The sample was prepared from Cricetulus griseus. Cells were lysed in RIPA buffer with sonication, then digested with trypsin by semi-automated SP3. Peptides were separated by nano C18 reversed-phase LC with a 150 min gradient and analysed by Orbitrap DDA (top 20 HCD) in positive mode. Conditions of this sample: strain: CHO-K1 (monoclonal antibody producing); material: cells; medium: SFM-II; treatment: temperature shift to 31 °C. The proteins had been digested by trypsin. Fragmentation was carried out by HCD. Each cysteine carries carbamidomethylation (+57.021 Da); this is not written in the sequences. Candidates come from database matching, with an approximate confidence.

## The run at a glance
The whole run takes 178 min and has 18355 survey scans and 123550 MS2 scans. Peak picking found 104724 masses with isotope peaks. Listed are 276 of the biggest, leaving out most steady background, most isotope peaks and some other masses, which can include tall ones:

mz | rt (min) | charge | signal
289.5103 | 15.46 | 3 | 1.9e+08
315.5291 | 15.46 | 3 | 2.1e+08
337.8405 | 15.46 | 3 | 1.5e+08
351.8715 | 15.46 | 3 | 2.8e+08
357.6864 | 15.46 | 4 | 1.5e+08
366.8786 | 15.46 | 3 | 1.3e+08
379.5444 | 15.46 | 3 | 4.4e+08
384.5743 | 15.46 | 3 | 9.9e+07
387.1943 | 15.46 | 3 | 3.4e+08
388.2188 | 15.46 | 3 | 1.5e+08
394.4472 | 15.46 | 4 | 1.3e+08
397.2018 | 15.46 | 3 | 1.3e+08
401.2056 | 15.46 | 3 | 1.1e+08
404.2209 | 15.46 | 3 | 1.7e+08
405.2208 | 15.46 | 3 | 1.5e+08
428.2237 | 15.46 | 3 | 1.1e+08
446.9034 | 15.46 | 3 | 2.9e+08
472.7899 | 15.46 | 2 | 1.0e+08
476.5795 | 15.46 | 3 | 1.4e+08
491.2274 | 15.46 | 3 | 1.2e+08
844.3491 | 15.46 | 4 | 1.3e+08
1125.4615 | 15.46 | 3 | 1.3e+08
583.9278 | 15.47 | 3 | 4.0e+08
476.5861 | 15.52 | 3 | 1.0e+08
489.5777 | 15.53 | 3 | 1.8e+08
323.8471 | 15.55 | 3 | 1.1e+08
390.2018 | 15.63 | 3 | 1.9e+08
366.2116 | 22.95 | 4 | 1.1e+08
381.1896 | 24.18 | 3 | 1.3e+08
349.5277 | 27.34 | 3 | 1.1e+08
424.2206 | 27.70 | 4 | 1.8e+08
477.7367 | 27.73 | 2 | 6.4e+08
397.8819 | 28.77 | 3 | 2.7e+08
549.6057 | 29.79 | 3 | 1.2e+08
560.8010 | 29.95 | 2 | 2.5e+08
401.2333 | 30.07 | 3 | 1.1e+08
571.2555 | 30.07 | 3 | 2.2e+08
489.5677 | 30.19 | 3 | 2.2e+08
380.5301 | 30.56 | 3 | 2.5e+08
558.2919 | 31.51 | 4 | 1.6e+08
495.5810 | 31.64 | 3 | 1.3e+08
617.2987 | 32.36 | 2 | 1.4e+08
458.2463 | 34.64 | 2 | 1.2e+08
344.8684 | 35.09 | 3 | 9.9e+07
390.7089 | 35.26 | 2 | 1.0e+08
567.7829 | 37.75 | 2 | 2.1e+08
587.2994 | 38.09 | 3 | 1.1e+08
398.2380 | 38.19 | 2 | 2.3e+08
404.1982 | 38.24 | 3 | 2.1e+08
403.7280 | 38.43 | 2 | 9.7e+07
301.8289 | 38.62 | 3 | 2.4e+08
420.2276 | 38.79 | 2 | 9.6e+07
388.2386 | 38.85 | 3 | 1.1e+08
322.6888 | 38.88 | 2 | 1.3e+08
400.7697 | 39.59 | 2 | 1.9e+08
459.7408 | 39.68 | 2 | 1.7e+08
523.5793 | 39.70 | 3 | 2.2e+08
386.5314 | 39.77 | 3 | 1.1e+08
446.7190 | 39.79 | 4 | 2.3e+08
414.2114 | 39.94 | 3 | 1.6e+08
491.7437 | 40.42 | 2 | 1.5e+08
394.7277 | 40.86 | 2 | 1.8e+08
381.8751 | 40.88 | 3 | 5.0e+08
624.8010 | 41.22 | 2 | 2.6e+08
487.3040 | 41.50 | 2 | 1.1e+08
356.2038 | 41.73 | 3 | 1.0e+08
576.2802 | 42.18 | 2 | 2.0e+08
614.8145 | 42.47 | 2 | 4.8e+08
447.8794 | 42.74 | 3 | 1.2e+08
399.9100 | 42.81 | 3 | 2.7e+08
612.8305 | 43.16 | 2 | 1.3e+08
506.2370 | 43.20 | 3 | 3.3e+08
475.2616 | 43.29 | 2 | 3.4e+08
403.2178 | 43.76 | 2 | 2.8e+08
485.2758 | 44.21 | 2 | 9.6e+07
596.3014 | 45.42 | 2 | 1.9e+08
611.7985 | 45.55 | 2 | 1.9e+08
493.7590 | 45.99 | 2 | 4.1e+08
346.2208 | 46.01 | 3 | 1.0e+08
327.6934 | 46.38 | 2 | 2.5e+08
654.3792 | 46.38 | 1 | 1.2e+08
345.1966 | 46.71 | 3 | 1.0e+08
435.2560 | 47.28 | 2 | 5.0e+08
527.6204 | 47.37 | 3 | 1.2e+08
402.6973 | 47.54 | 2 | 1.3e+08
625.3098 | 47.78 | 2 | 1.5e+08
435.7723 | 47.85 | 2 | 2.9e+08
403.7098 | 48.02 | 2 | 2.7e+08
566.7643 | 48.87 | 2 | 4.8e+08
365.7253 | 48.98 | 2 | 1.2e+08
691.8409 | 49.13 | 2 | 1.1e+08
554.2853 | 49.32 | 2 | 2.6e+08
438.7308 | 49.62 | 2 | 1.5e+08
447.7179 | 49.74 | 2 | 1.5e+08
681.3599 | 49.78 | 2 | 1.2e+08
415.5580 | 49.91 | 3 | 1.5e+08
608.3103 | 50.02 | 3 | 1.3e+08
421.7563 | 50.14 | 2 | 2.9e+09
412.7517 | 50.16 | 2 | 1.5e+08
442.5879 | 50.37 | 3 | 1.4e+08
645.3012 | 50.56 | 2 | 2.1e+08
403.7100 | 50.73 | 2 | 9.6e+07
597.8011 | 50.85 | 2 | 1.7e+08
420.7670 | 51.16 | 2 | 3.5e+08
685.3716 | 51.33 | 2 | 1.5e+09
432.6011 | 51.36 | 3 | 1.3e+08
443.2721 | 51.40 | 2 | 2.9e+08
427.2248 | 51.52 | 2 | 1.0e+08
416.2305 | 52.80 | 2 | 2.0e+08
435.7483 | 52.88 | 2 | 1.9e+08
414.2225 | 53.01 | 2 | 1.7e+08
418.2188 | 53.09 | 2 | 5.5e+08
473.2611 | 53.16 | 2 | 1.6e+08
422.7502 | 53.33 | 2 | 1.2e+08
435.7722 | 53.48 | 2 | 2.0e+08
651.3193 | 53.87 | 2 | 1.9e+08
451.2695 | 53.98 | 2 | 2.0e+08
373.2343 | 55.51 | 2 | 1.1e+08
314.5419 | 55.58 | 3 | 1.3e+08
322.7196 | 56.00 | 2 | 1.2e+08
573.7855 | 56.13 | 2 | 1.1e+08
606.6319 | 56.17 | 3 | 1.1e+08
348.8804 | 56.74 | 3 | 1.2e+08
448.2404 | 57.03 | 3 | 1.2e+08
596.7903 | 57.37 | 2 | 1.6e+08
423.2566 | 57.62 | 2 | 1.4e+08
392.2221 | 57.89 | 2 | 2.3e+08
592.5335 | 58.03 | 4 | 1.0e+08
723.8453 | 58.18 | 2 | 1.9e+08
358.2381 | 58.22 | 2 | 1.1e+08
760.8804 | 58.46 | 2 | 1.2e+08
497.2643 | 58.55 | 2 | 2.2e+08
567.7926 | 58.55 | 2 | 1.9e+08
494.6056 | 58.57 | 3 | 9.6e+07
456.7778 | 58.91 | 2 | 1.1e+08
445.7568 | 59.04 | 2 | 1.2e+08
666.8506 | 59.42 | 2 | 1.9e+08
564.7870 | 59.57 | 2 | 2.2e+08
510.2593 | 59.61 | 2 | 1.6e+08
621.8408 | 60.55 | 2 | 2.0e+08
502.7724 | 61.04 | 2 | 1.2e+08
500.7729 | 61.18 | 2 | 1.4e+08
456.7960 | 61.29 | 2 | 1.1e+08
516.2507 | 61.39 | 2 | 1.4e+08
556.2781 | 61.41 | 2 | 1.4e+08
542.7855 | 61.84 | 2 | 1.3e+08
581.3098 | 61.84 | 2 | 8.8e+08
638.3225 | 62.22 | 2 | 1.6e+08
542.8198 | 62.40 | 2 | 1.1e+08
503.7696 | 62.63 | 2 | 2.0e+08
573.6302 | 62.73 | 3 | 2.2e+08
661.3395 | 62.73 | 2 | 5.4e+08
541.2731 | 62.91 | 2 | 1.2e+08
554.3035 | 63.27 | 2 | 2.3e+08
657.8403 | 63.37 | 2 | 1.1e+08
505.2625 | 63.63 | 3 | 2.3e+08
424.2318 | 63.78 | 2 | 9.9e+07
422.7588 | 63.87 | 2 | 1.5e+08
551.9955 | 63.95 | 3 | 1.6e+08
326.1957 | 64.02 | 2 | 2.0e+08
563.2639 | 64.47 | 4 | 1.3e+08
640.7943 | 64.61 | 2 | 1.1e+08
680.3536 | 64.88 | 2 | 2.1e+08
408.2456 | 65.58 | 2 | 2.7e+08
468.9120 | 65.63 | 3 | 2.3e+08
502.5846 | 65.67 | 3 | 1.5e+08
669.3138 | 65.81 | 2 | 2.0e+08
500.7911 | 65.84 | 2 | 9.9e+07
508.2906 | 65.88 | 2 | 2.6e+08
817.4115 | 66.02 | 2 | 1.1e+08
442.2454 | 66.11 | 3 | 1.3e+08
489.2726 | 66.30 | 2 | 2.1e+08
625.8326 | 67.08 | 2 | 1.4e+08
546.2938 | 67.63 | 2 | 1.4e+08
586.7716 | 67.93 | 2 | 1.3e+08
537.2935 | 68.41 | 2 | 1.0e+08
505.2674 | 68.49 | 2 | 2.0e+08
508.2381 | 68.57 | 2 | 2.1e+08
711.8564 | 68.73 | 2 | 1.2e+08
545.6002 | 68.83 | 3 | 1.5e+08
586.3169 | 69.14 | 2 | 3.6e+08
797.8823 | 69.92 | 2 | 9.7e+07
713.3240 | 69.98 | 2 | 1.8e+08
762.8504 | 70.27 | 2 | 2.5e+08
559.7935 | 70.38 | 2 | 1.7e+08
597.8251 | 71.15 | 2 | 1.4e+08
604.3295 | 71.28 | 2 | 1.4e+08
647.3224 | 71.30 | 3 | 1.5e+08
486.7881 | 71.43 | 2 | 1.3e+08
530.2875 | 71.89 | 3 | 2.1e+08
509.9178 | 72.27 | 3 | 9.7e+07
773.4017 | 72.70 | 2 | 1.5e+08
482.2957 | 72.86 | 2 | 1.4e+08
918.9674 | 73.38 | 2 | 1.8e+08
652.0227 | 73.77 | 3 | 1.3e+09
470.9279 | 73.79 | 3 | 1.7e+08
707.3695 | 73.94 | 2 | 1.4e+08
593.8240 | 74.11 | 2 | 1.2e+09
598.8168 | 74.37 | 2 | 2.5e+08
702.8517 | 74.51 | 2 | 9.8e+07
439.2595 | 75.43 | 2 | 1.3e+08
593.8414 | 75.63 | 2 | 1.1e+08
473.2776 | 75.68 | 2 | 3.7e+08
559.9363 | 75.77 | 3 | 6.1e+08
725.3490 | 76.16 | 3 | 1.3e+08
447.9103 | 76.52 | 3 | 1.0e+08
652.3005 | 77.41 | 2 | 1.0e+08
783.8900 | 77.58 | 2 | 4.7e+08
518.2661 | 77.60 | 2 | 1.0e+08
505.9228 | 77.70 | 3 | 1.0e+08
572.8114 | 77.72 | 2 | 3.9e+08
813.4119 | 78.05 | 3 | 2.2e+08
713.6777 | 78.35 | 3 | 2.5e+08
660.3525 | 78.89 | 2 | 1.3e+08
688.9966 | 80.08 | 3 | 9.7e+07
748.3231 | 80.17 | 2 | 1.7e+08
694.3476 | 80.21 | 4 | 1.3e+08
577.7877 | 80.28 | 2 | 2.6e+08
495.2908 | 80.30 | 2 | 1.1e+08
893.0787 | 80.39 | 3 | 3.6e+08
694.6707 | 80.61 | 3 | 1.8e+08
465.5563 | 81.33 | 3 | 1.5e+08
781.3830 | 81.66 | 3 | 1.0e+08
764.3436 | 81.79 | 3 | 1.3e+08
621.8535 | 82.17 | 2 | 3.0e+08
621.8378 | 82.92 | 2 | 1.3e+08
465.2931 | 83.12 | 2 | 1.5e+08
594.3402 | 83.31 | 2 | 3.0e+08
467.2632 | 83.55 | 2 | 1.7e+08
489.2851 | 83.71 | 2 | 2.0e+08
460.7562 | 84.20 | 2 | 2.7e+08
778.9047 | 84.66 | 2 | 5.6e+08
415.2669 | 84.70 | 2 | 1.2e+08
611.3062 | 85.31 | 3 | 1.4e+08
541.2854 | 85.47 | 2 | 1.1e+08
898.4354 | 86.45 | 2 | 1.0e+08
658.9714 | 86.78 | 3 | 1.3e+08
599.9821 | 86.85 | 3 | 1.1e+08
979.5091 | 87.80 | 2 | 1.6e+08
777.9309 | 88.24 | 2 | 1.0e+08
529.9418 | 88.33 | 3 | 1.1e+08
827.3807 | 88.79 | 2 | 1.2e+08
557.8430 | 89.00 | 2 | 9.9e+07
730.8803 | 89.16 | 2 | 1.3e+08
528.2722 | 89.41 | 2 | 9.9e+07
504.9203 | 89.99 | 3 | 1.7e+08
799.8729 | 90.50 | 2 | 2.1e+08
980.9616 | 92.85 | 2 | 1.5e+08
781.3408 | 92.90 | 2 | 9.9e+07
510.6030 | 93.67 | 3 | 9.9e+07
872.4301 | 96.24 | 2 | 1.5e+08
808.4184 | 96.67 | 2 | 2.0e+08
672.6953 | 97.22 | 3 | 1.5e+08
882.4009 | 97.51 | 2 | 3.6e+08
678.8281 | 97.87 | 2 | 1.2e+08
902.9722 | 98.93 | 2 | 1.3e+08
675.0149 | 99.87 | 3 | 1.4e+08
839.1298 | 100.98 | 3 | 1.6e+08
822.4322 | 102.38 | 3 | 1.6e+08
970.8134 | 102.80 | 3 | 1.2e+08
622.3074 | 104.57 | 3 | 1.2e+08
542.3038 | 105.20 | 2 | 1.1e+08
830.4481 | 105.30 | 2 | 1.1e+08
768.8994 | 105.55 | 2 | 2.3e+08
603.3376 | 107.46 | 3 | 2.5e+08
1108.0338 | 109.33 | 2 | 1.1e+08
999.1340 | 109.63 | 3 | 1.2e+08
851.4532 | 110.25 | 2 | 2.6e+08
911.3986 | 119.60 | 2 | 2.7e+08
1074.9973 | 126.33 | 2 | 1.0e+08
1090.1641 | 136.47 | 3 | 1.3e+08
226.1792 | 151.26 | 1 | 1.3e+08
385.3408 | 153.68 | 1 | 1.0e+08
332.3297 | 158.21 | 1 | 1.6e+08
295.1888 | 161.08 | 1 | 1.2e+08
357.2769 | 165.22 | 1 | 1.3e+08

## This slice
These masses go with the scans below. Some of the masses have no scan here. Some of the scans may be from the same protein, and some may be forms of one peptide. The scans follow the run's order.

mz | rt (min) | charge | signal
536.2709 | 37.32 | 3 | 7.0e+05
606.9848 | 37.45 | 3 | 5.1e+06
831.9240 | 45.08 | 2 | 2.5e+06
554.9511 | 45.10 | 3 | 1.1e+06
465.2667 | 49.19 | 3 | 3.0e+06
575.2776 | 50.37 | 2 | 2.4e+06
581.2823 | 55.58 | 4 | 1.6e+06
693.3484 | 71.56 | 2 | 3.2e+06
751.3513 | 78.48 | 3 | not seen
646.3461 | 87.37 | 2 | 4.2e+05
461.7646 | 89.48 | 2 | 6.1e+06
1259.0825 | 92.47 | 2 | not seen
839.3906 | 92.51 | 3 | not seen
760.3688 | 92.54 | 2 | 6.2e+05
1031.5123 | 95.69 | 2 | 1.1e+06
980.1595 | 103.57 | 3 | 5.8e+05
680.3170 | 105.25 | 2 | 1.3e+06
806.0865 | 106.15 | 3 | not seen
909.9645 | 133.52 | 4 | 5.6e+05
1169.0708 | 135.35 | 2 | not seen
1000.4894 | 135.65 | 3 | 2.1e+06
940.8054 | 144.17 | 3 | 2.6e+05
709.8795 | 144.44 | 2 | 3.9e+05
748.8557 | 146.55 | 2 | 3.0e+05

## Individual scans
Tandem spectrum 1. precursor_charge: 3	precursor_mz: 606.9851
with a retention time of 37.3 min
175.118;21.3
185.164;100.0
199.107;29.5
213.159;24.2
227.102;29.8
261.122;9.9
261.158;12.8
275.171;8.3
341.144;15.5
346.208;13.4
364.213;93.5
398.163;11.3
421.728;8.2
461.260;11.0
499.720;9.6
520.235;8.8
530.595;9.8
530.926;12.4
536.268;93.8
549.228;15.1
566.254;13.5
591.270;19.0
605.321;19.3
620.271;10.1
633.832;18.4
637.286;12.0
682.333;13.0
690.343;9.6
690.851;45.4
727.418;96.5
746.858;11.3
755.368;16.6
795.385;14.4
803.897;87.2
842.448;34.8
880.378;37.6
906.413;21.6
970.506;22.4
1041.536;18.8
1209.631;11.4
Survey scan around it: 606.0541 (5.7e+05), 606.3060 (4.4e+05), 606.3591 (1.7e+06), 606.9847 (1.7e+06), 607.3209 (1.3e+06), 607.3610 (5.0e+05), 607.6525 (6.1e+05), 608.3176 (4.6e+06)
Interpretation: VIPENGPAAQDPNNVKR (99%)
Fragment assignments:
175.12 → y1+
185.16 → a2+
199.11 → int(PE-CO)
213.16 → b2+
227.10 → int(PE)
341.14 → int(PEN)
364.21 → y6++
398.16 → int(PENG)
421.73 → y7++
536.27 → b5-NH3+
566.25 → int(PENGPA)
605.32 → y11++
633.83 → y12++
682.33 → y13-NH3++
690.34 → b7-NH3+
690.85 → y13++
727.42 → y6+
746.86 → y14-NH3++
755.37 → y14++
795.39 → y15-NH3++
803.90 → y15++
842.45 → y7+
970.51 → y8+
1041.54 → y9+
1209.63 → y11+

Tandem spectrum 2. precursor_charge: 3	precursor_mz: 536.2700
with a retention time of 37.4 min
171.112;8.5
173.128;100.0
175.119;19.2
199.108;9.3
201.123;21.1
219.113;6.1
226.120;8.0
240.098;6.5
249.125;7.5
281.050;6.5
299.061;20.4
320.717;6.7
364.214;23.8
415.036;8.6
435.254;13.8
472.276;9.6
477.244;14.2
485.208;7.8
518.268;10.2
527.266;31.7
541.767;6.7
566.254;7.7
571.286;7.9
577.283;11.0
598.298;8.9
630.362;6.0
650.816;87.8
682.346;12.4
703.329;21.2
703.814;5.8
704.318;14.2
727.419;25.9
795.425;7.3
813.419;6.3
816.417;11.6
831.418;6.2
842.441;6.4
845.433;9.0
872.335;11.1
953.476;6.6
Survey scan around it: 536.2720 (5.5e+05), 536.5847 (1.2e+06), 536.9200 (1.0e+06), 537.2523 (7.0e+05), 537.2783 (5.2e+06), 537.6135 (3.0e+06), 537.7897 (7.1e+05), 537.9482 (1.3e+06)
Against scan 1, this peptide measures about 212.15 Da lighter. Shared peaks include scan 1's y1+, y6+, y6++ and y7+.
Interpretation: PENGPAAQDPNNVKR (85%)
Fragment assignments:
175.12 → y1+
199.11 → a2+
226.12 → int(GPA)
364.21 → y6++
477.24 → y8-NH3++
566.25 → b6+
630.36 → y5+
682.35 → y13-NH3++
727.42 → y6+
842.44 → y7+
953.48 → y8-NH3+

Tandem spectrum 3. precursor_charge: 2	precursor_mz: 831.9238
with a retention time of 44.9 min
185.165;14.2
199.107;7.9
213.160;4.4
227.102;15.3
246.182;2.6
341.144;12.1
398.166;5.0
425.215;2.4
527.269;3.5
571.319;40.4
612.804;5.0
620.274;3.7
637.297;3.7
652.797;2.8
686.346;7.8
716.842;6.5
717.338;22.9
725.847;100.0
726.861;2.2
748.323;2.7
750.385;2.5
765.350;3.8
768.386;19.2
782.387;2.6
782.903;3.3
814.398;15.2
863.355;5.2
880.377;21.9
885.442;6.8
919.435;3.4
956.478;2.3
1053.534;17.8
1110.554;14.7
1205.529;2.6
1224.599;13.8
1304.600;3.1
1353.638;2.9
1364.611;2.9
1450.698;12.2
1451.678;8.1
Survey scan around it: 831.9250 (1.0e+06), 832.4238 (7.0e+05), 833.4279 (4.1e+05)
Relative to scan 1, this peptide measures about 156.10 Da lighter. Recurring here: scan 1's b2+. Shifted by that mass: scan 1's y6+ to 571.32 (y5+ here), y7+ to 686.35 (y6+ here), y8+ to 814.40 (y7+ here), y9+ to 885.44 (y8+ here), y11+ to 1053.53 (y10+ here).
Interpretation: VIPENGPAAQDPNNVK (99%)
Fragment assignments:
185.17 → a2+
199.11 → int(PE-CO)
213.16 → b2+
227.10 → int(PE)
246.18 → y2+
341.14 → int(PEN)
398.17 → int(PENG)
425.22 → int(PNNV)
527.27 → y10++
571.32 → y5+
612.80 → y12++
686.35 → y6+
716.84 → y14-H2O++
717.34 → y14-NH3++
725.85 → y14++
782.39 → y15++
814.40 → y7+
885.44 → y8+
956.48 → y9+
1053.53 → y10+
1110.55 → y11+
1224.60 → y12+
1353.64 → y13+
1450.70 → y14+

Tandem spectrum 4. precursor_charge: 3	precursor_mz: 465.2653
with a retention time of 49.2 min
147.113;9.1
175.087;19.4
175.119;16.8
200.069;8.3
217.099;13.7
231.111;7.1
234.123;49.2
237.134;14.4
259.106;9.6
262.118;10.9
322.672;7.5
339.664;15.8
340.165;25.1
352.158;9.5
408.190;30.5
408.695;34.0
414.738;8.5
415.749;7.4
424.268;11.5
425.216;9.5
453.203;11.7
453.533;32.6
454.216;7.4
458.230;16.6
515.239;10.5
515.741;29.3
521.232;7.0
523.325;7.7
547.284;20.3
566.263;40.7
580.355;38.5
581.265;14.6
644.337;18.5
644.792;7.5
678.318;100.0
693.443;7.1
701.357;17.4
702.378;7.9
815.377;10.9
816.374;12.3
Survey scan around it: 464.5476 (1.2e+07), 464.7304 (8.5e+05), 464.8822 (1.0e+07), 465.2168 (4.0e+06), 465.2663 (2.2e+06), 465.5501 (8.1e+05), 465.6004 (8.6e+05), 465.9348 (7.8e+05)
Interpretation: RGPLVGIGPSSTPR (99%)
Fragment assignments:
175.12 → y1+
322.67 → y6++
415.75 → b9-NH3++
424.27 → b4+
547.28 → y5+
580.36 → b6+
644.34 → y6+
693.44 → b7+
701.36 → y7+

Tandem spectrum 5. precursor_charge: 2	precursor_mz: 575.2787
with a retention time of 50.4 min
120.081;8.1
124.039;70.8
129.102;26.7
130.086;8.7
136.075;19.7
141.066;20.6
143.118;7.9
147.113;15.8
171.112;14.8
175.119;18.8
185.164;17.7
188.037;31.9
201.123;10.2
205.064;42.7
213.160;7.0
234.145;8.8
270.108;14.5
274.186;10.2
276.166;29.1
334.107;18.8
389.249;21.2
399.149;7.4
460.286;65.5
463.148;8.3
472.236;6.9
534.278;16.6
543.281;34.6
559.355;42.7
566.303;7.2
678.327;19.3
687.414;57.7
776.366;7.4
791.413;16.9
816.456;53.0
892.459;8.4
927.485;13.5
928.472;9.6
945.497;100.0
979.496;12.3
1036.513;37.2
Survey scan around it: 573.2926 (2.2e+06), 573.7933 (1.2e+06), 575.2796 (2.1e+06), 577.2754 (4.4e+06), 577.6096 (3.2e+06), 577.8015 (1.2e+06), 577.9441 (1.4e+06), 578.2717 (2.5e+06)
Interpretation: GM(ox)EEQVAITR (99%)
Fragment assignments:
141.07 → b2-CH4SO+
175.12 → y1+
205.06 → b2+
270.11 → b3-CH4SO+
276.17 → y2+
334.11 → b3+
389.25 → y3+
399.15 → b4-CH4SO+
460.29 → y4+
463.15 → b4+
543.28 → precursor-CH4SO++
559.36 → y5+
687.41 → y6+
816.46 → y7+
927.49 → y8-H2O+
928.47 → y8-NH3+
945.50 → y8+
Apparently also in the isolation window: IGSTIDDTISK, charge 2, m/z 575.31; its peaks: y1+ 147.11, b2+ 171.11, y2+ 234.15, y6+ 678.33, y7+ 791.41, y8+ 892.46, y9+ 979.50, y10+ 1036.51

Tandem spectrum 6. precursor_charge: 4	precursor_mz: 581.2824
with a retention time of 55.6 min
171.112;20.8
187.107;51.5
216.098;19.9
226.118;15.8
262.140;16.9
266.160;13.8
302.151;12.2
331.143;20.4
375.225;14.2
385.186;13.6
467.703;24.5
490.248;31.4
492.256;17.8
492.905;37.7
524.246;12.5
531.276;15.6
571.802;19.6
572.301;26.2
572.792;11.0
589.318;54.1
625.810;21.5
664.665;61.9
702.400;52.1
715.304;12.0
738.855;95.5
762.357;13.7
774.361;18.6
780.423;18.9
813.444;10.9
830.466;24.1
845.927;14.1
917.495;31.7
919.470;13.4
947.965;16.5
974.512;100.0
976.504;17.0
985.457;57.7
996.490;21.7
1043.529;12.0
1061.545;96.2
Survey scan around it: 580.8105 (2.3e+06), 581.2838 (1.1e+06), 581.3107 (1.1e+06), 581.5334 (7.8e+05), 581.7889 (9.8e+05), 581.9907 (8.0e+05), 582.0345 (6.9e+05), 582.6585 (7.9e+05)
Interpretation: LGCPGFTLPEHKPNPEEGGASK (90%)
Fragment assignments:
171.11 → b2+
216.10 → int(GAS)
302.15 → int(PGF)
331.14 → b3+
492.26 → int(PEHK)
492.91 → y14+++
625.81 → y12++
664.67 → y19+++
738.86 → y14++
774.36 → y8+
845.93 → y16++
947.97 → y18++
985.46 → y10+
996.49 → y19++
Apparently also in the isolation window: VSGSQIVDIDK, charge 2, m/z 580.81; its peaks: b2+ 187.11, y2+ 262.14, y3+ 375.23, y4+ 490.25, b6+ 572.30, y5+ 589.32, y6+ 702.40, y7+ 830.47, y8+ 917.50, y9+ 974.51, y10+ 1061.55

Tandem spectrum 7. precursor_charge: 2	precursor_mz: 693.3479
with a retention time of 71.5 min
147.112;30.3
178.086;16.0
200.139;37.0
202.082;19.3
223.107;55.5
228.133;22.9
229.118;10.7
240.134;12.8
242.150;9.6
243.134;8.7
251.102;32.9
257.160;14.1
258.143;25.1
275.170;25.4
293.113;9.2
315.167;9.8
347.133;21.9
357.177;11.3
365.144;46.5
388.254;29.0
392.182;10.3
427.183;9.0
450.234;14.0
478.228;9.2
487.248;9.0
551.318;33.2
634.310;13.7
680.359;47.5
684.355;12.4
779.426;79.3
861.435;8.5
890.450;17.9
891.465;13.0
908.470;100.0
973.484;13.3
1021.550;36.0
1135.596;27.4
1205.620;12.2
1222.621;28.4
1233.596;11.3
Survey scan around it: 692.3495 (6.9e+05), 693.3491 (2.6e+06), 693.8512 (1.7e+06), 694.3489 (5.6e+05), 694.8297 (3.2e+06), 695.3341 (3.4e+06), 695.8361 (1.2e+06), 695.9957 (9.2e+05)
Interpretation: YSNLEVEYLQK (99%)
Fragment assignments:
147.11 → y1+
200.14 → int(NL-CO)
202.08 → int(SN)
223.11 → a2+
228.13 → int(NL)
229.12 → int(EV)
242.15 → int(LQ)
243.13 → int(LE)
251.10 → b2+
257.16 → y2-H2O+
258.14 → y2-NH3+
275.17 → y2+
293.11 → int(EY)
315.17 → int(SNL)
347.13 → b3-H2O+
357.18 → int(NLE)
365.14 → b3+
388.25 → y3+
392.18 → int(VEY)
450.23 → a4+
478.23 → b4+
551.32 → y4+
680.36 → y5+
779.43 → y6+
908.47 → y7+
1021.55 → y8+
1135.60 → y9+
1222.62 → y10+

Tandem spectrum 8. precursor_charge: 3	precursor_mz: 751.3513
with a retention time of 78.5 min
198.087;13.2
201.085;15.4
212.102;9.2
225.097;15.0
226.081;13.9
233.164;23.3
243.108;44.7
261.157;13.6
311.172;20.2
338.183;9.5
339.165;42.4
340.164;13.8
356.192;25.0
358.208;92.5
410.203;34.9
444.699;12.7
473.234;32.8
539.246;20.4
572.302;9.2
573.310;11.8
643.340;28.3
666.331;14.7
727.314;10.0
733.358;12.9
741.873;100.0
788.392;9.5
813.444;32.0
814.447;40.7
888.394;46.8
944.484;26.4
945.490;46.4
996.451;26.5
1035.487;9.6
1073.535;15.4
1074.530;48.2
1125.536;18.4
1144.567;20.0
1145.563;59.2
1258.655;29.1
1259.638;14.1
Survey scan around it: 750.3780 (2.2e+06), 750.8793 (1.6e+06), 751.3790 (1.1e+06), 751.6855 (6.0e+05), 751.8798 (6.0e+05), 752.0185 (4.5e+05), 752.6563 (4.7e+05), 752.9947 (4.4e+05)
Interpretation: DKNTPSPFVETFPEDEEAAK at M+1 (55%)
Fragment assignments:
340.16 → b3-H2O+
444.70 → y8++
539.25 → b5-NH3+
888.39 → y8+

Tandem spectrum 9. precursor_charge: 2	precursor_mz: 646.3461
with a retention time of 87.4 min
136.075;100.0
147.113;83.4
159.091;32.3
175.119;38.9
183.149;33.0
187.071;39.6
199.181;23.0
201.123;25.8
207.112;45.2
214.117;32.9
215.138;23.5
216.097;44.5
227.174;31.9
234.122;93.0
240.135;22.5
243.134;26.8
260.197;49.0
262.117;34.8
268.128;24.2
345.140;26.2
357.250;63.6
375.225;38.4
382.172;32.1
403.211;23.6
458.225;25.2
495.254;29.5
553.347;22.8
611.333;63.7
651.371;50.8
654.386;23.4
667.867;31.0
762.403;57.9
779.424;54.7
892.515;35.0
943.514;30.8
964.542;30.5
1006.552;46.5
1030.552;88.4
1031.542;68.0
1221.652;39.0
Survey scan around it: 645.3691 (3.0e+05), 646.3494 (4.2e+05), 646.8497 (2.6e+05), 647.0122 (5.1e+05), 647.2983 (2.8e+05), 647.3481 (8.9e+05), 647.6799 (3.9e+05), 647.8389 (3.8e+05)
Interpretation: EGVNIQYLDLK (99%)
Fragment assignments:
136.08 → imm(Y)
147.11 → y1+
187.07 → b2+
260.20 → y2+
268.13 → b3-H2O+
375.23 → y3+
382.17 → b4-H2O+
495.25 → b5-H2O+
651.37 → y5+
762.40 → y6-NH3+
779.42 → y6+
892.52 → y7+
1006.55 → y8+

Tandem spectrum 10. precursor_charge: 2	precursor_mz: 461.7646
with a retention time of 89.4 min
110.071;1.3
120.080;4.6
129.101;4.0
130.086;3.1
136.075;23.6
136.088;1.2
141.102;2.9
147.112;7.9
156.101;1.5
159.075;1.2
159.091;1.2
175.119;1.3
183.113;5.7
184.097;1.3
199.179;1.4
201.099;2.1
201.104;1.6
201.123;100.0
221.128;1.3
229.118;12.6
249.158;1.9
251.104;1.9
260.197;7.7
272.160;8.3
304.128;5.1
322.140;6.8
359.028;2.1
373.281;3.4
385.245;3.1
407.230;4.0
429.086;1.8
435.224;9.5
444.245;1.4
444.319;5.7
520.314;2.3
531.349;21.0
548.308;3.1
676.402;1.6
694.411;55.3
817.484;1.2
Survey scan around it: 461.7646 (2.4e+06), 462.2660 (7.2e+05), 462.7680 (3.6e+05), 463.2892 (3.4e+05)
Interpretation: DLYSALIK (99%)
Fragment assignments:
129.10 → y1-H2O+
130.09 → y1-NH3+
136.08 → imm(Y)
147.11 → y1+
159.08 → int(SA)
201.12 → a2+
229.12 → b2+
251.10 → int(YS)
260.20 → y2+
272.16 → int(SAL)
304.13 → int(YSA-H2O)
322.14 → int(YSA)
373.28 → y3+
385.25 → int(SALI)
435.22 → int(LYSA)
444.32 → y4+
531.35 → y5+
676.40 → y6-H2O+
694.41 → y6+

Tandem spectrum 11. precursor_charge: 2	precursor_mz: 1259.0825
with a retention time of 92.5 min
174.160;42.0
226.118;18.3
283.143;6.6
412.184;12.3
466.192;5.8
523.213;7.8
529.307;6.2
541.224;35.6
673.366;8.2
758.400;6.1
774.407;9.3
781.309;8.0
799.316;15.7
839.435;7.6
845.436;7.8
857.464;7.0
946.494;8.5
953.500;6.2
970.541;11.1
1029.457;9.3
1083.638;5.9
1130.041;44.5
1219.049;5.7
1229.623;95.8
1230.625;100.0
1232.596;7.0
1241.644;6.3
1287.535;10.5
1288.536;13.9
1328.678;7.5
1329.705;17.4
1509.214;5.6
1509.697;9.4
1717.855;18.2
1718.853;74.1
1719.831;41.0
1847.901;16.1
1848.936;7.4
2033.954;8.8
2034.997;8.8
Interpretation: EEPQGEEPEYVPWTATSGPSGIR at M+1 (90%)
Fragment assignments:
412.18 → int(EPQG)
466.19 → b4-H2O+
523.21 → b5-H2O+
529.31 → y5+
541.22 → b5+
673.37 → y7+
774.41 → y8+
799.32 → b7+
845.44 → y9+
946.49 → y10+
1229.62 → y12+
1230.63 → y12+ iso1
1287.54 → b11+
1288.54 → b11+ iso1
1328.68 → y13+
1717.86 → y16+
1718.85 → y16+ iso1

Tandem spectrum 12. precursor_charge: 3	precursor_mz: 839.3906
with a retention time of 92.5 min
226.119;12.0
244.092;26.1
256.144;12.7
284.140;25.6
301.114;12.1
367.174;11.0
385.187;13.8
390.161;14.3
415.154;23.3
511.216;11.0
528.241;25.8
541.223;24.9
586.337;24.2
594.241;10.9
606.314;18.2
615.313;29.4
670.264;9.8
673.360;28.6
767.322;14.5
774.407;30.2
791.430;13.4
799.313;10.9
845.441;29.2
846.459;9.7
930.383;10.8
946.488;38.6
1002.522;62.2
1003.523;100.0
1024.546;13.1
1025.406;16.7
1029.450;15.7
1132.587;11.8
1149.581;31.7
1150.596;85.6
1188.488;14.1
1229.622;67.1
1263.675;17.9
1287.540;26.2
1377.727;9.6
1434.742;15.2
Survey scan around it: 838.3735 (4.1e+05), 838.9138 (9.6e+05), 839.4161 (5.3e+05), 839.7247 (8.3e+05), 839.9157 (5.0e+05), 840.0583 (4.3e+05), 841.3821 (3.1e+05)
Interpretation: EEPQGEEPEYVPWTATSGPSGIR (99%)
Fragment assignments:
367.17 → int(PWT-H2O)
385.19 → int(PWT)
541.22 → b5+
586.34 → y6+
606.31 → y12-H2O++
615.31 → y12++
670.26 → b6+
673.36 → y7+
774.41 → y8+
799.31 → b7+
845.44 → y9+
946.49 → y10+
1025.41 → b9+
1132.59 → y11+
1188.49 → b10+
1229.62 → y12+
1287.54 → b11+
Apparently also in the isolation window: NEGNIFPNPEATFVK, charge 2, m/z 838.91; its peaks: b2+ 244.09, b3+ 301.11, b4+ 415.15, b5+ 528.24, y7+ 791.43, y9+ 1002.52

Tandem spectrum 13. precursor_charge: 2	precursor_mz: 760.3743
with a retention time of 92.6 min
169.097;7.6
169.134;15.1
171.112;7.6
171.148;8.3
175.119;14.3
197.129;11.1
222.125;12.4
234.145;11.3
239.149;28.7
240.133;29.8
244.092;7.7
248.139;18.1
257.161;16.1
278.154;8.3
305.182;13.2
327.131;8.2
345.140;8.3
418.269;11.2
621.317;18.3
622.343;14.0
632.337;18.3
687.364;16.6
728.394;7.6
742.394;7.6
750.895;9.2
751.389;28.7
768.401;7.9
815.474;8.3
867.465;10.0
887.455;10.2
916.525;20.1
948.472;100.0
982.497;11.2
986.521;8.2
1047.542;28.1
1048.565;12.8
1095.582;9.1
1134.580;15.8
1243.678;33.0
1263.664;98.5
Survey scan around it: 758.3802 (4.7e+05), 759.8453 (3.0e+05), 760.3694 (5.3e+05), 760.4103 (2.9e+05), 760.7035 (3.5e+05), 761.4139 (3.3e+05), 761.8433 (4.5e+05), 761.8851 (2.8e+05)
Interpretation: QDTQVPMVPYWR (90%)
Fragment assignments:
175.12 → y1+
244.09 → b2+
327.13 → b3-H2O+
345.14 → b3+
621.32 → y4+
948.47 → y7+
1047.54 → y8+

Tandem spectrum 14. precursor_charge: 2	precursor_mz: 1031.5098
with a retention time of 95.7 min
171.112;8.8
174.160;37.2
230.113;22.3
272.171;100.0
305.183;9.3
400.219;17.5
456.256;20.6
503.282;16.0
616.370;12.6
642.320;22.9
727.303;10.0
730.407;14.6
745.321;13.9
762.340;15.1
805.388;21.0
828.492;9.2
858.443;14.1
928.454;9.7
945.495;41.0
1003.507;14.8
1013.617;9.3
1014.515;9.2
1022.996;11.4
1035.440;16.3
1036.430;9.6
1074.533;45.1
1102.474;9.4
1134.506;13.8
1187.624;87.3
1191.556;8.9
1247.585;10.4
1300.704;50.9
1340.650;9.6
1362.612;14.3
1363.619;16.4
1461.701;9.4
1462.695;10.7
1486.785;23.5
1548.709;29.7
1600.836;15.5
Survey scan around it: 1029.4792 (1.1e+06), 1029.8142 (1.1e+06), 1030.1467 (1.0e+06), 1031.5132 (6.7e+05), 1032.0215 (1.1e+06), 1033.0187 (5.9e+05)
Interpretation: AVTQISVDLVDDYPASDPR at M+1 (99%)
Fragment assignments:
171.11 → b2+
272.17 → y2+
400.22 → b4+
642.32 → y6+
805.39 → y7+
1035.44 → y9+
1134.51 → y10+
1247.59 → y11+
1362.61 → y12+
1363.62 → y12+ iso1
1461.70 → y13+
1462.70 → y13+ iso1
1548.71 → y14+

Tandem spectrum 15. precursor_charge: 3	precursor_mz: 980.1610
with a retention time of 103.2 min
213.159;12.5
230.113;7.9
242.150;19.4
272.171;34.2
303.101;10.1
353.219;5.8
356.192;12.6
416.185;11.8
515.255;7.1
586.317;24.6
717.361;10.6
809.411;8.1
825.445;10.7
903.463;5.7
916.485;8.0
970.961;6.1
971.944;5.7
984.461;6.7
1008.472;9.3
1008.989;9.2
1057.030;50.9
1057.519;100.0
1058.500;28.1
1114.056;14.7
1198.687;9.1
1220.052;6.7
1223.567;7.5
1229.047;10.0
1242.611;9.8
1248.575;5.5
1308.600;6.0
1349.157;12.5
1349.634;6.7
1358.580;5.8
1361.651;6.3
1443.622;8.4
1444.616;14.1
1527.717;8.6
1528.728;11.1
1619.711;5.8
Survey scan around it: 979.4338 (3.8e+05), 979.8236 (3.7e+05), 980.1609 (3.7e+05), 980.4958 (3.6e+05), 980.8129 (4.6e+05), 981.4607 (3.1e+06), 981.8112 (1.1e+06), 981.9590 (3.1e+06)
Interpretation: LQNVEQLPPDEIKELCQ(deam)SVMPAGVDK (80%)
Fragment assignments:
242.15 → b2+
356.19 → b3+
586.32 → y6+
717.36 → y7+
825.45 → b7+
903.46 → y9+
1008.99 → y18++
1057.52 → y19++
1114.06 → y20++
1242.61 → y22++
1349.16 → y24++

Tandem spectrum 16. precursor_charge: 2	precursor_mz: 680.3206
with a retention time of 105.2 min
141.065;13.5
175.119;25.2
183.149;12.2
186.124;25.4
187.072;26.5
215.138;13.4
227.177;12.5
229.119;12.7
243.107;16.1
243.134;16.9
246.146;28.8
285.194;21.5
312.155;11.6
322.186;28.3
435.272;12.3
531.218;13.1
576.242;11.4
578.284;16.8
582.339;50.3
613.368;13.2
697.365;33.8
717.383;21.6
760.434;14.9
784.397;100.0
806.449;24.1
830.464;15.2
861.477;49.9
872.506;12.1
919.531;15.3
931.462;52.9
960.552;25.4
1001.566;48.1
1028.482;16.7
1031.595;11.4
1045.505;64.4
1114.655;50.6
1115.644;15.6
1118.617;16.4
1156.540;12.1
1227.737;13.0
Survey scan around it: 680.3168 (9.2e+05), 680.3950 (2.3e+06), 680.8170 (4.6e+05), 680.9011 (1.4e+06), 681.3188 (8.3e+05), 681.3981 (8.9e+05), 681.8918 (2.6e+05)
Interpretation: ADQNFSDFLFR (99%)
Fragment assignments:
175.12 → y1+
187.07 → b2+
243.11 → int(QN)
322.19 → y2+
435.27 → y3+
576.24 → b5+
578.28 → y9-H2O++
582.34 → y4+
697.37 → y5+
784.40 → y6+
931.46 → y7+
1028.48 → y8-NH3+
1045.51 → y8+
1156.54 → y9-NH3+

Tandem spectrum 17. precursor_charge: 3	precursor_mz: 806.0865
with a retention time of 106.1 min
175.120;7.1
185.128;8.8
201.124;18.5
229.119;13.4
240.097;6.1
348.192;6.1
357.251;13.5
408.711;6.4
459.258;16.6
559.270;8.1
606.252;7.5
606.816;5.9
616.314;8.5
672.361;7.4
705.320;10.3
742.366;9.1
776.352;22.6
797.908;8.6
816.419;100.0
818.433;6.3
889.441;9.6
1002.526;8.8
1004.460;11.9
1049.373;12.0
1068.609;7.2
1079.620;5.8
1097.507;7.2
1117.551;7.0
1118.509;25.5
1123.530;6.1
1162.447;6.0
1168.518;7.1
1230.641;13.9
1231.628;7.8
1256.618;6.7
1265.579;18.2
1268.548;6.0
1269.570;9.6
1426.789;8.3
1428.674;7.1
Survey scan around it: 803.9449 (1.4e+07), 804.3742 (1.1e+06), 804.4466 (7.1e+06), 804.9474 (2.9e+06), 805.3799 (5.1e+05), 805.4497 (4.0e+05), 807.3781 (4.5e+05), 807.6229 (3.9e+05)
Interpretation: TSNTLEKDLDLLASVPSPSSVSR (90%)
Fragment assignments:
175.12 → y1+
408.71 → y8++
559.27 → b10++
606.82 → b11-H2O++
672.36 → b12++
816.42 → y8+
889.44 → b8+
1002.53 → b9+
1117.55 → b10+
1230.64 → b11+

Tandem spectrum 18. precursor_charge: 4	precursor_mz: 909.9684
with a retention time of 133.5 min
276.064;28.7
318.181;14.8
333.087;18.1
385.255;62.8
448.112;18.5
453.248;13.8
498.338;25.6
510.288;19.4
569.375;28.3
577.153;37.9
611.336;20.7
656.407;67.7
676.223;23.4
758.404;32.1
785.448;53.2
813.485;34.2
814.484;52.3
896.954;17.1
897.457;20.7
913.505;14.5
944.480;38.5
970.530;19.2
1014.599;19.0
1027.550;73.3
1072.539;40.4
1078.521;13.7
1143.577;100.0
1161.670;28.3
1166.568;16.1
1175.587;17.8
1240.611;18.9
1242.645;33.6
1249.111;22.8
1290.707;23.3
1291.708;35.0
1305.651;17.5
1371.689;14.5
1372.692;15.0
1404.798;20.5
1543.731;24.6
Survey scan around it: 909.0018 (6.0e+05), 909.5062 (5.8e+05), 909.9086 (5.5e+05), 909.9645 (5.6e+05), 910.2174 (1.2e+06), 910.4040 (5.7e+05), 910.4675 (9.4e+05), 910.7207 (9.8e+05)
Interpretation: LGFYGLDESDLDKVFHLPTTTFIGGQESALPLR (90%)
Fragment assignments:
318.18 → b3+
385.26 → y3+
498.34 → y4+
569.38 → y5+
656.41 → y6+
785.45 → y7+
913.51 → y8+
970.53 → y9+
1027.55 → y10+
1166.57 → b21-H2O++
1175.59 → b21++
1240.61 → b22-NH3++
1249.11 → b22++
1305.65 → b23++
Apparently also in the isolation window: DCGDEVAQWFTSYLK, charge 2, m/z 909.90; its peaks: b2+ 276.06, b3+ 333.09, b4+ 448.11, y4+ 510.29, b5+ 577.15, y5+ 611.34, b6+ 676.22, y6+ 758.40, y7+ 944.48, y8+ 1072.54, y9+ 1143.58, y10+ 1242.65, y11+ 1371.69, y13+ 1543.73

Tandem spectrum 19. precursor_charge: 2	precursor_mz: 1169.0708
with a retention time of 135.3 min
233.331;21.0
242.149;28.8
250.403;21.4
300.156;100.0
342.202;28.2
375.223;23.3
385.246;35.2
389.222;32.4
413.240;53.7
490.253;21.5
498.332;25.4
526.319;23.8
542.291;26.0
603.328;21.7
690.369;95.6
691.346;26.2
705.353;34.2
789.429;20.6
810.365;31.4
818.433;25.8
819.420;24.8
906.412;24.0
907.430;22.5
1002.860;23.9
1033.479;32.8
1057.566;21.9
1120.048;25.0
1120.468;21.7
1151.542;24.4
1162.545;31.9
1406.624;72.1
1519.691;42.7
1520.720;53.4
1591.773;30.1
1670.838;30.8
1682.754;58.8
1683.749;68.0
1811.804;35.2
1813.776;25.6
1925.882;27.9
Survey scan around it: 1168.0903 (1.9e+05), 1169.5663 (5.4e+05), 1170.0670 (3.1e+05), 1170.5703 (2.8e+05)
Interpretation: ALDLLEYIDEEEDVSIDDLK (90%)
Fragment assignments:
300.16 → b3+
342.20 → int(LDL)
375.22 → y3+
385.25 → a4+
413.24 → b4+
490.25 → y4+
526.32 → b5+
603.33 → y5+
690.37 → y6+
789.43 → y7+
818.43 → b7+
906.41 → y15++
1162.55 → y10+
1406.62 → y12+
1519.69 → y13+
1682.75 → y14+
1683.75 → y14+ iso1
1811.80 → y15+

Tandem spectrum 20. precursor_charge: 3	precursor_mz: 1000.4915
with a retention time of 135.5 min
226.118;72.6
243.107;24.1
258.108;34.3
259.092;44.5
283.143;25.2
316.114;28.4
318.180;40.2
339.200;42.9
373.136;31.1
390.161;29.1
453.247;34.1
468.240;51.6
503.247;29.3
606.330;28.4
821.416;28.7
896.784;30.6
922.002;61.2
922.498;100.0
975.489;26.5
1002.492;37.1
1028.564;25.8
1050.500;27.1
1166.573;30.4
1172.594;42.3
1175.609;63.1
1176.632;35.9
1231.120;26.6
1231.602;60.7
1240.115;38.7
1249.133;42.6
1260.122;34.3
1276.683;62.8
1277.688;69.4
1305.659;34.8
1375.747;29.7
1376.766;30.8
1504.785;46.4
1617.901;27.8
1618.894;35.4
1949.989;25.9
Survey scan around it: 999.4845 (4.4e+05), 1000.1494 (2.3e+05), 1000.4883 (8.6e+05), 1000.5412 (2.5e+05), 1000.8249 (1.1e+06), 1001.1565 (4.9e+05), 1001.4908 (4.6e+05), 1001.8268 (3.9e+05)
Against scan 18, this peptide measures about 637.39 Da lighter. Shared peaks include that scan's b3+, b22++ and b23++. Moved by the same mass: scan 18's y10+ to 390.16 (y4+ here).
Interpretation: LGFYGLDESDLDKVFHLPTTTFIGGQE (60%)
Fragment assignments:
243.11 → int(GGQ)
258.11 → y2-H2O+
259.09 → y2-NH3+
316.11 → y3-NH3+
318.18 → b3+
373.14 → y4-NH3+
390.16 → y4+
503.25 → y5+
975.49 → b17++
1050.50 → y10+
1166.57 → b21-H2O++
1231.60 → y22++
1240.12 → b22-H2O++
1249.13 → b22++
1260.12 → y23++
1305.66 → b23++
1949.99 → b17+

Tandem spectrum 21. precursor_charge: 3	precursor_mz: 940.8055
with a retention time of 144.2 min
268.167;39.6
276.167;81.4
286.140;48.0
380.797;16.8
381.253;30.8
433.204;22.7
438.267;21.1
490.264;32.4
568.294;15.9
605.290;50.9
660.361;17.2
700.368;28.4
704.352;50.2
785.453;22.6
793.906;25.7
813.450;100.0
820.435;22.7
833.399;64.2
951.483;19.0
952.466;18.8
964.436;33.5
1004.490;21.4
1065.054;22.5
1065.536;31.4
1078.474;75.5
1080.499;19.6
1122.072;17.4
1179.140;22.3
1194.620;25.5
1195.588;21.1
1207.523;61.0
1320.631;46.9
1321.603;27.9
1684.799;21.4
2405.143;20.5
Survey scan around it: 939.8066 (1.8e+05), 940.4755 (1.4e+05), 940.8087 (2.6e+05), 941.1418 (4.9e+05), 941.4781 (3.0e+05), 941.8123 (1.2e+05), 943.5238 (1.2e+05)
Interpretation: EGVFPGLIPILNSYLENMEVDVDTR (99%)
Fragment assignments:
268.17 → int(PGL)
276.17 → y2+
286.14 → b3+
381.25 → int(PGLI)
433.20 → b4+
490.26 → y4+
605.29 → y5+
700.37 → b7+
704.35 → y6+
785.45 → a8+
813.45 → b8+
833.40 → y7+
964.44 → y8+
1004.49 → y17++
1078.47 → y9+
1194.62 → y21++
1207.52 → y10+
1320.63 → y11+

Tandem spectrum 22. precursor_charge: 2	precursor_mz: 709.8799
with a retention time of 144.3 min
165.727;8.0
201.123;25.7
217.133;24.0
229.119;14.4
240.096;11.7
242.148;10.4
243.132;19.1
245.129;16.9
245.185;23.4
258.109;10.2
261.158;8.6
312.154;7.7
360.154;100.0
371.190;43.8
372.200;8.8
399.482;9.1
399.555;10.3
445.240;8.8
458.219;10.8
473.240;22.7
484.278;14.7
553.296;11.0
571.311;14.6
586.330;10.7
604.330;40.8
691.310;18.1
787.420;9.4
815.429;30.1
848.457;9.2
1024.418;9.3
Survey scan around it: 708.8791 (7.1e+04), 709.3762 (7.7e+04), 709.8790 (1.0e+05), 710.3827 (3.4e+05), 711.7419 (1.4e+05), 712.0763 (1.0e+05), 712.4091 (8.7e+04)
Interpretation: IEQLSPFPFDLL (90%); LEQISPFPFDLI (5%)
Mass alone cannot separate the I and L versions.
Fragment assignments for the leading candidate:
243.13 → b2+
245.19 → y2+
360.15 → int(PFD)
371.19 → b3+
445.24 → int(LSPF)
473.24 → int(PFDL)
484.28 → b4+
553.30 → b5-H2O+
571.31 → b5+
586.33 → y5-H2O+
604.33 → y5+
815.43 → b7+
848.46 → y7+

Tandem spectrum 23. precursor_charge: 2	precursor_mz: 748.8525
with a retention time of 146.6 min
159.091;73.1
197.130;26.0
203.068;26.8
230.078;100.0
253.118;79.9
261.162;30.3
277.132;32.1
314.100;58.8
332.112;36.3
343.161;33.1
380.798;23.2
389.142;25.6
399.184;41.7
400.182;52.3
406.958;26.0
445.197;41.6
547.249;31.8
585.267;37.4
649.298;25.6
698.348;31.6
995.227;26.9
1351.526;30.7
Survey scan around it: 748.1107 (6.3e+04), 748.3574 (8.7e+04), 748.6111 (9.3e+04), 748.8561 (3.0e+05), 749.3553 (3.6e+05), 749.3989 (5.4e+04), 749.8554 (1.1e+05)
Interpretation: DNLGFPVSDWLFS (90%)
Fragment assignments:
159.09 → imm(W)
197.13 → int(PV)
203.07 → int(SD)
230.08 → b2+
253.12 → y2+
261.16 → int(LF)
343.16 → b3+
389.14 → int(SDW)
399.18 → int(PVSD)
400.18 → b4+
547.25 → b5+
585.27 → int(PVSDW)
649.30 → y5-H2O+
698.35 → int(PVSDWL)

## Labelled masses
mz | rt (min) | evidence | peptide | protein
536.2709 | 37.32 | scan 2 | PENGPAAQDPNNVKR | 2-oxoglutarate dehydrogenase complex component E1 (A0A061IPE2)
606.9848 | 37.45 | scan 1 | VIPENGPAAQDPNNVKR | 2-oxoglutarate dehydrogenase complex component E1 (A0A061IPE2)
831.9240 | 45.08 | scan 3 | VIPENGPAAQDPNNVK | 2-oxoglutarate dehydrogenase complex component E1 (A0A061IPE2)
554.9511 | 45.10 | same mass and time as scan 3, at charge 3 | VIPENGPAAQDPNNVK | 2-oxoglutarate dehydrogenase complex component E1 (A0A061IPE2)
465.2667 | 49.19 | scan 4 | RGPLVGIGPSSTPR | Nup133
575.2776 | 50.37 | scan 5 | GM(ox)EEQVAITR | 2-oxoglutarate dehydrogenase complex component E1 (A0A061IPE2)
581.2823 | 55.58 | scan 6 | LGCPGFTLPEHKPNPEEGGASK | Gclc
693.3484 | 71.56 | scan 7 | YSNLEVEYLQK | Nup133
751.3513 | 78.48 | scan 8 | DKNTPSPFVETFPEDEEAAK at M+1 (uncertain) | Gclc, if the peptide is right
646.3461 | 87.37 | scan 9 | EGVNIQYLDLK | Nup133
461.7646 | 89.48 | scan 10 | DLYSALIK | Zmpste24
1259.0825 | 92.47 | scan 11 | EEPQGEEPEYVPWTATSGPSGIR at M+1 | Nup133
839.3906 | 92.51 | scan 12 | EEPQGEEPEYVPWTATSGPSGIR | Nup133
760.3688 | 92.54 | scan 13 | QDTQVPMVPYWR | Nuclear pore complex protein Nup205 (G3HA69)
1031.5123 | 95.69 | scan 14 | AVTQISVDLVDDYPASDPR at M+1 | Nup133
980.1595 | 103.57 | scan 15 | LQNVEQLPPDEIKELCQ(deam)SVMPAGVDK (uncertain) | Nuclear pore complex protein Nup205 (G3HA69), if the peptide is right
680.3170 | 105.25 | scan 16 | ADQNFSDFLFR | Nup133
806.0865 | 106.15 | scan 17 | TSNTLEKDLDLLASVPSPSSVSR | Smap2
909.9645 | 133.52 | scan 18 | LGFYGLDESDLDKVFHLPTTTFIGGQESALPLR | 2-oxoglutarate dehydrogenase complex component E1 (A0A061IPE2)
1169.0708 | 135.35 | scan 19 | ALDLLEYIDEEEDVSIDDLK | Nup133
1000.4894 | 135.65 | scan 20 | LGFYGLDESDLDKVFHLPTTTFIGGQE (uncertain) | 2-oxoglutarate dehydrogenase complex component E1 (A0A061IPE2), if the peptide is right
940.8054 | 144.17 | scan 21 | EGVFPGLIPILNSYLENMEVDVDTR | Gclc
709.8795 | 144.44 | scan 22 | IEQLSPFPFDLL | 2-oxoglutarate dehydrogenase complex component E1 (A0A061IPE2)
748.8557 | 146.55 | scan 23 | DNLGFPVSDWLFS | Zmpste24

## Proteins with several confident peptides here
- Scans 1, 2, 3, 5, 18 and 22: 6 peptides of 2-oxoglutarate dehydrogenase complex component E1 (H671_1g1694, A0A061IPE2). These scans cover residues 201-233, 913-929 and 949-970 of its 1052 residues. Scan 20 may belong here too.
- Scans 4, 7, 9, 11, 12, 14, 16 and 19: 7 peptides of Nuclear pore complex protein Nup133 (Nup133, A0A8C2MEZ6). These scans cover residues 17-30, 335-345, 559-577, 752-774, 831-841, 892-902 and 1050-1069 of its 1155 residues.
- Scans 6 and 21: 2 peptides of Glutamate--cysteine ligase (Gclc, A0A9J7FTX9). These scans cover residues 236-257 and 614-638 of its 723 residues. Scan 8 may belong here too.
- Scans 10 and 23: 2 peptides of CAAX prenyl protease (Zmpste24, G3HCM4). These scans cover residues 430-437 and 441-453 of its 475 residues.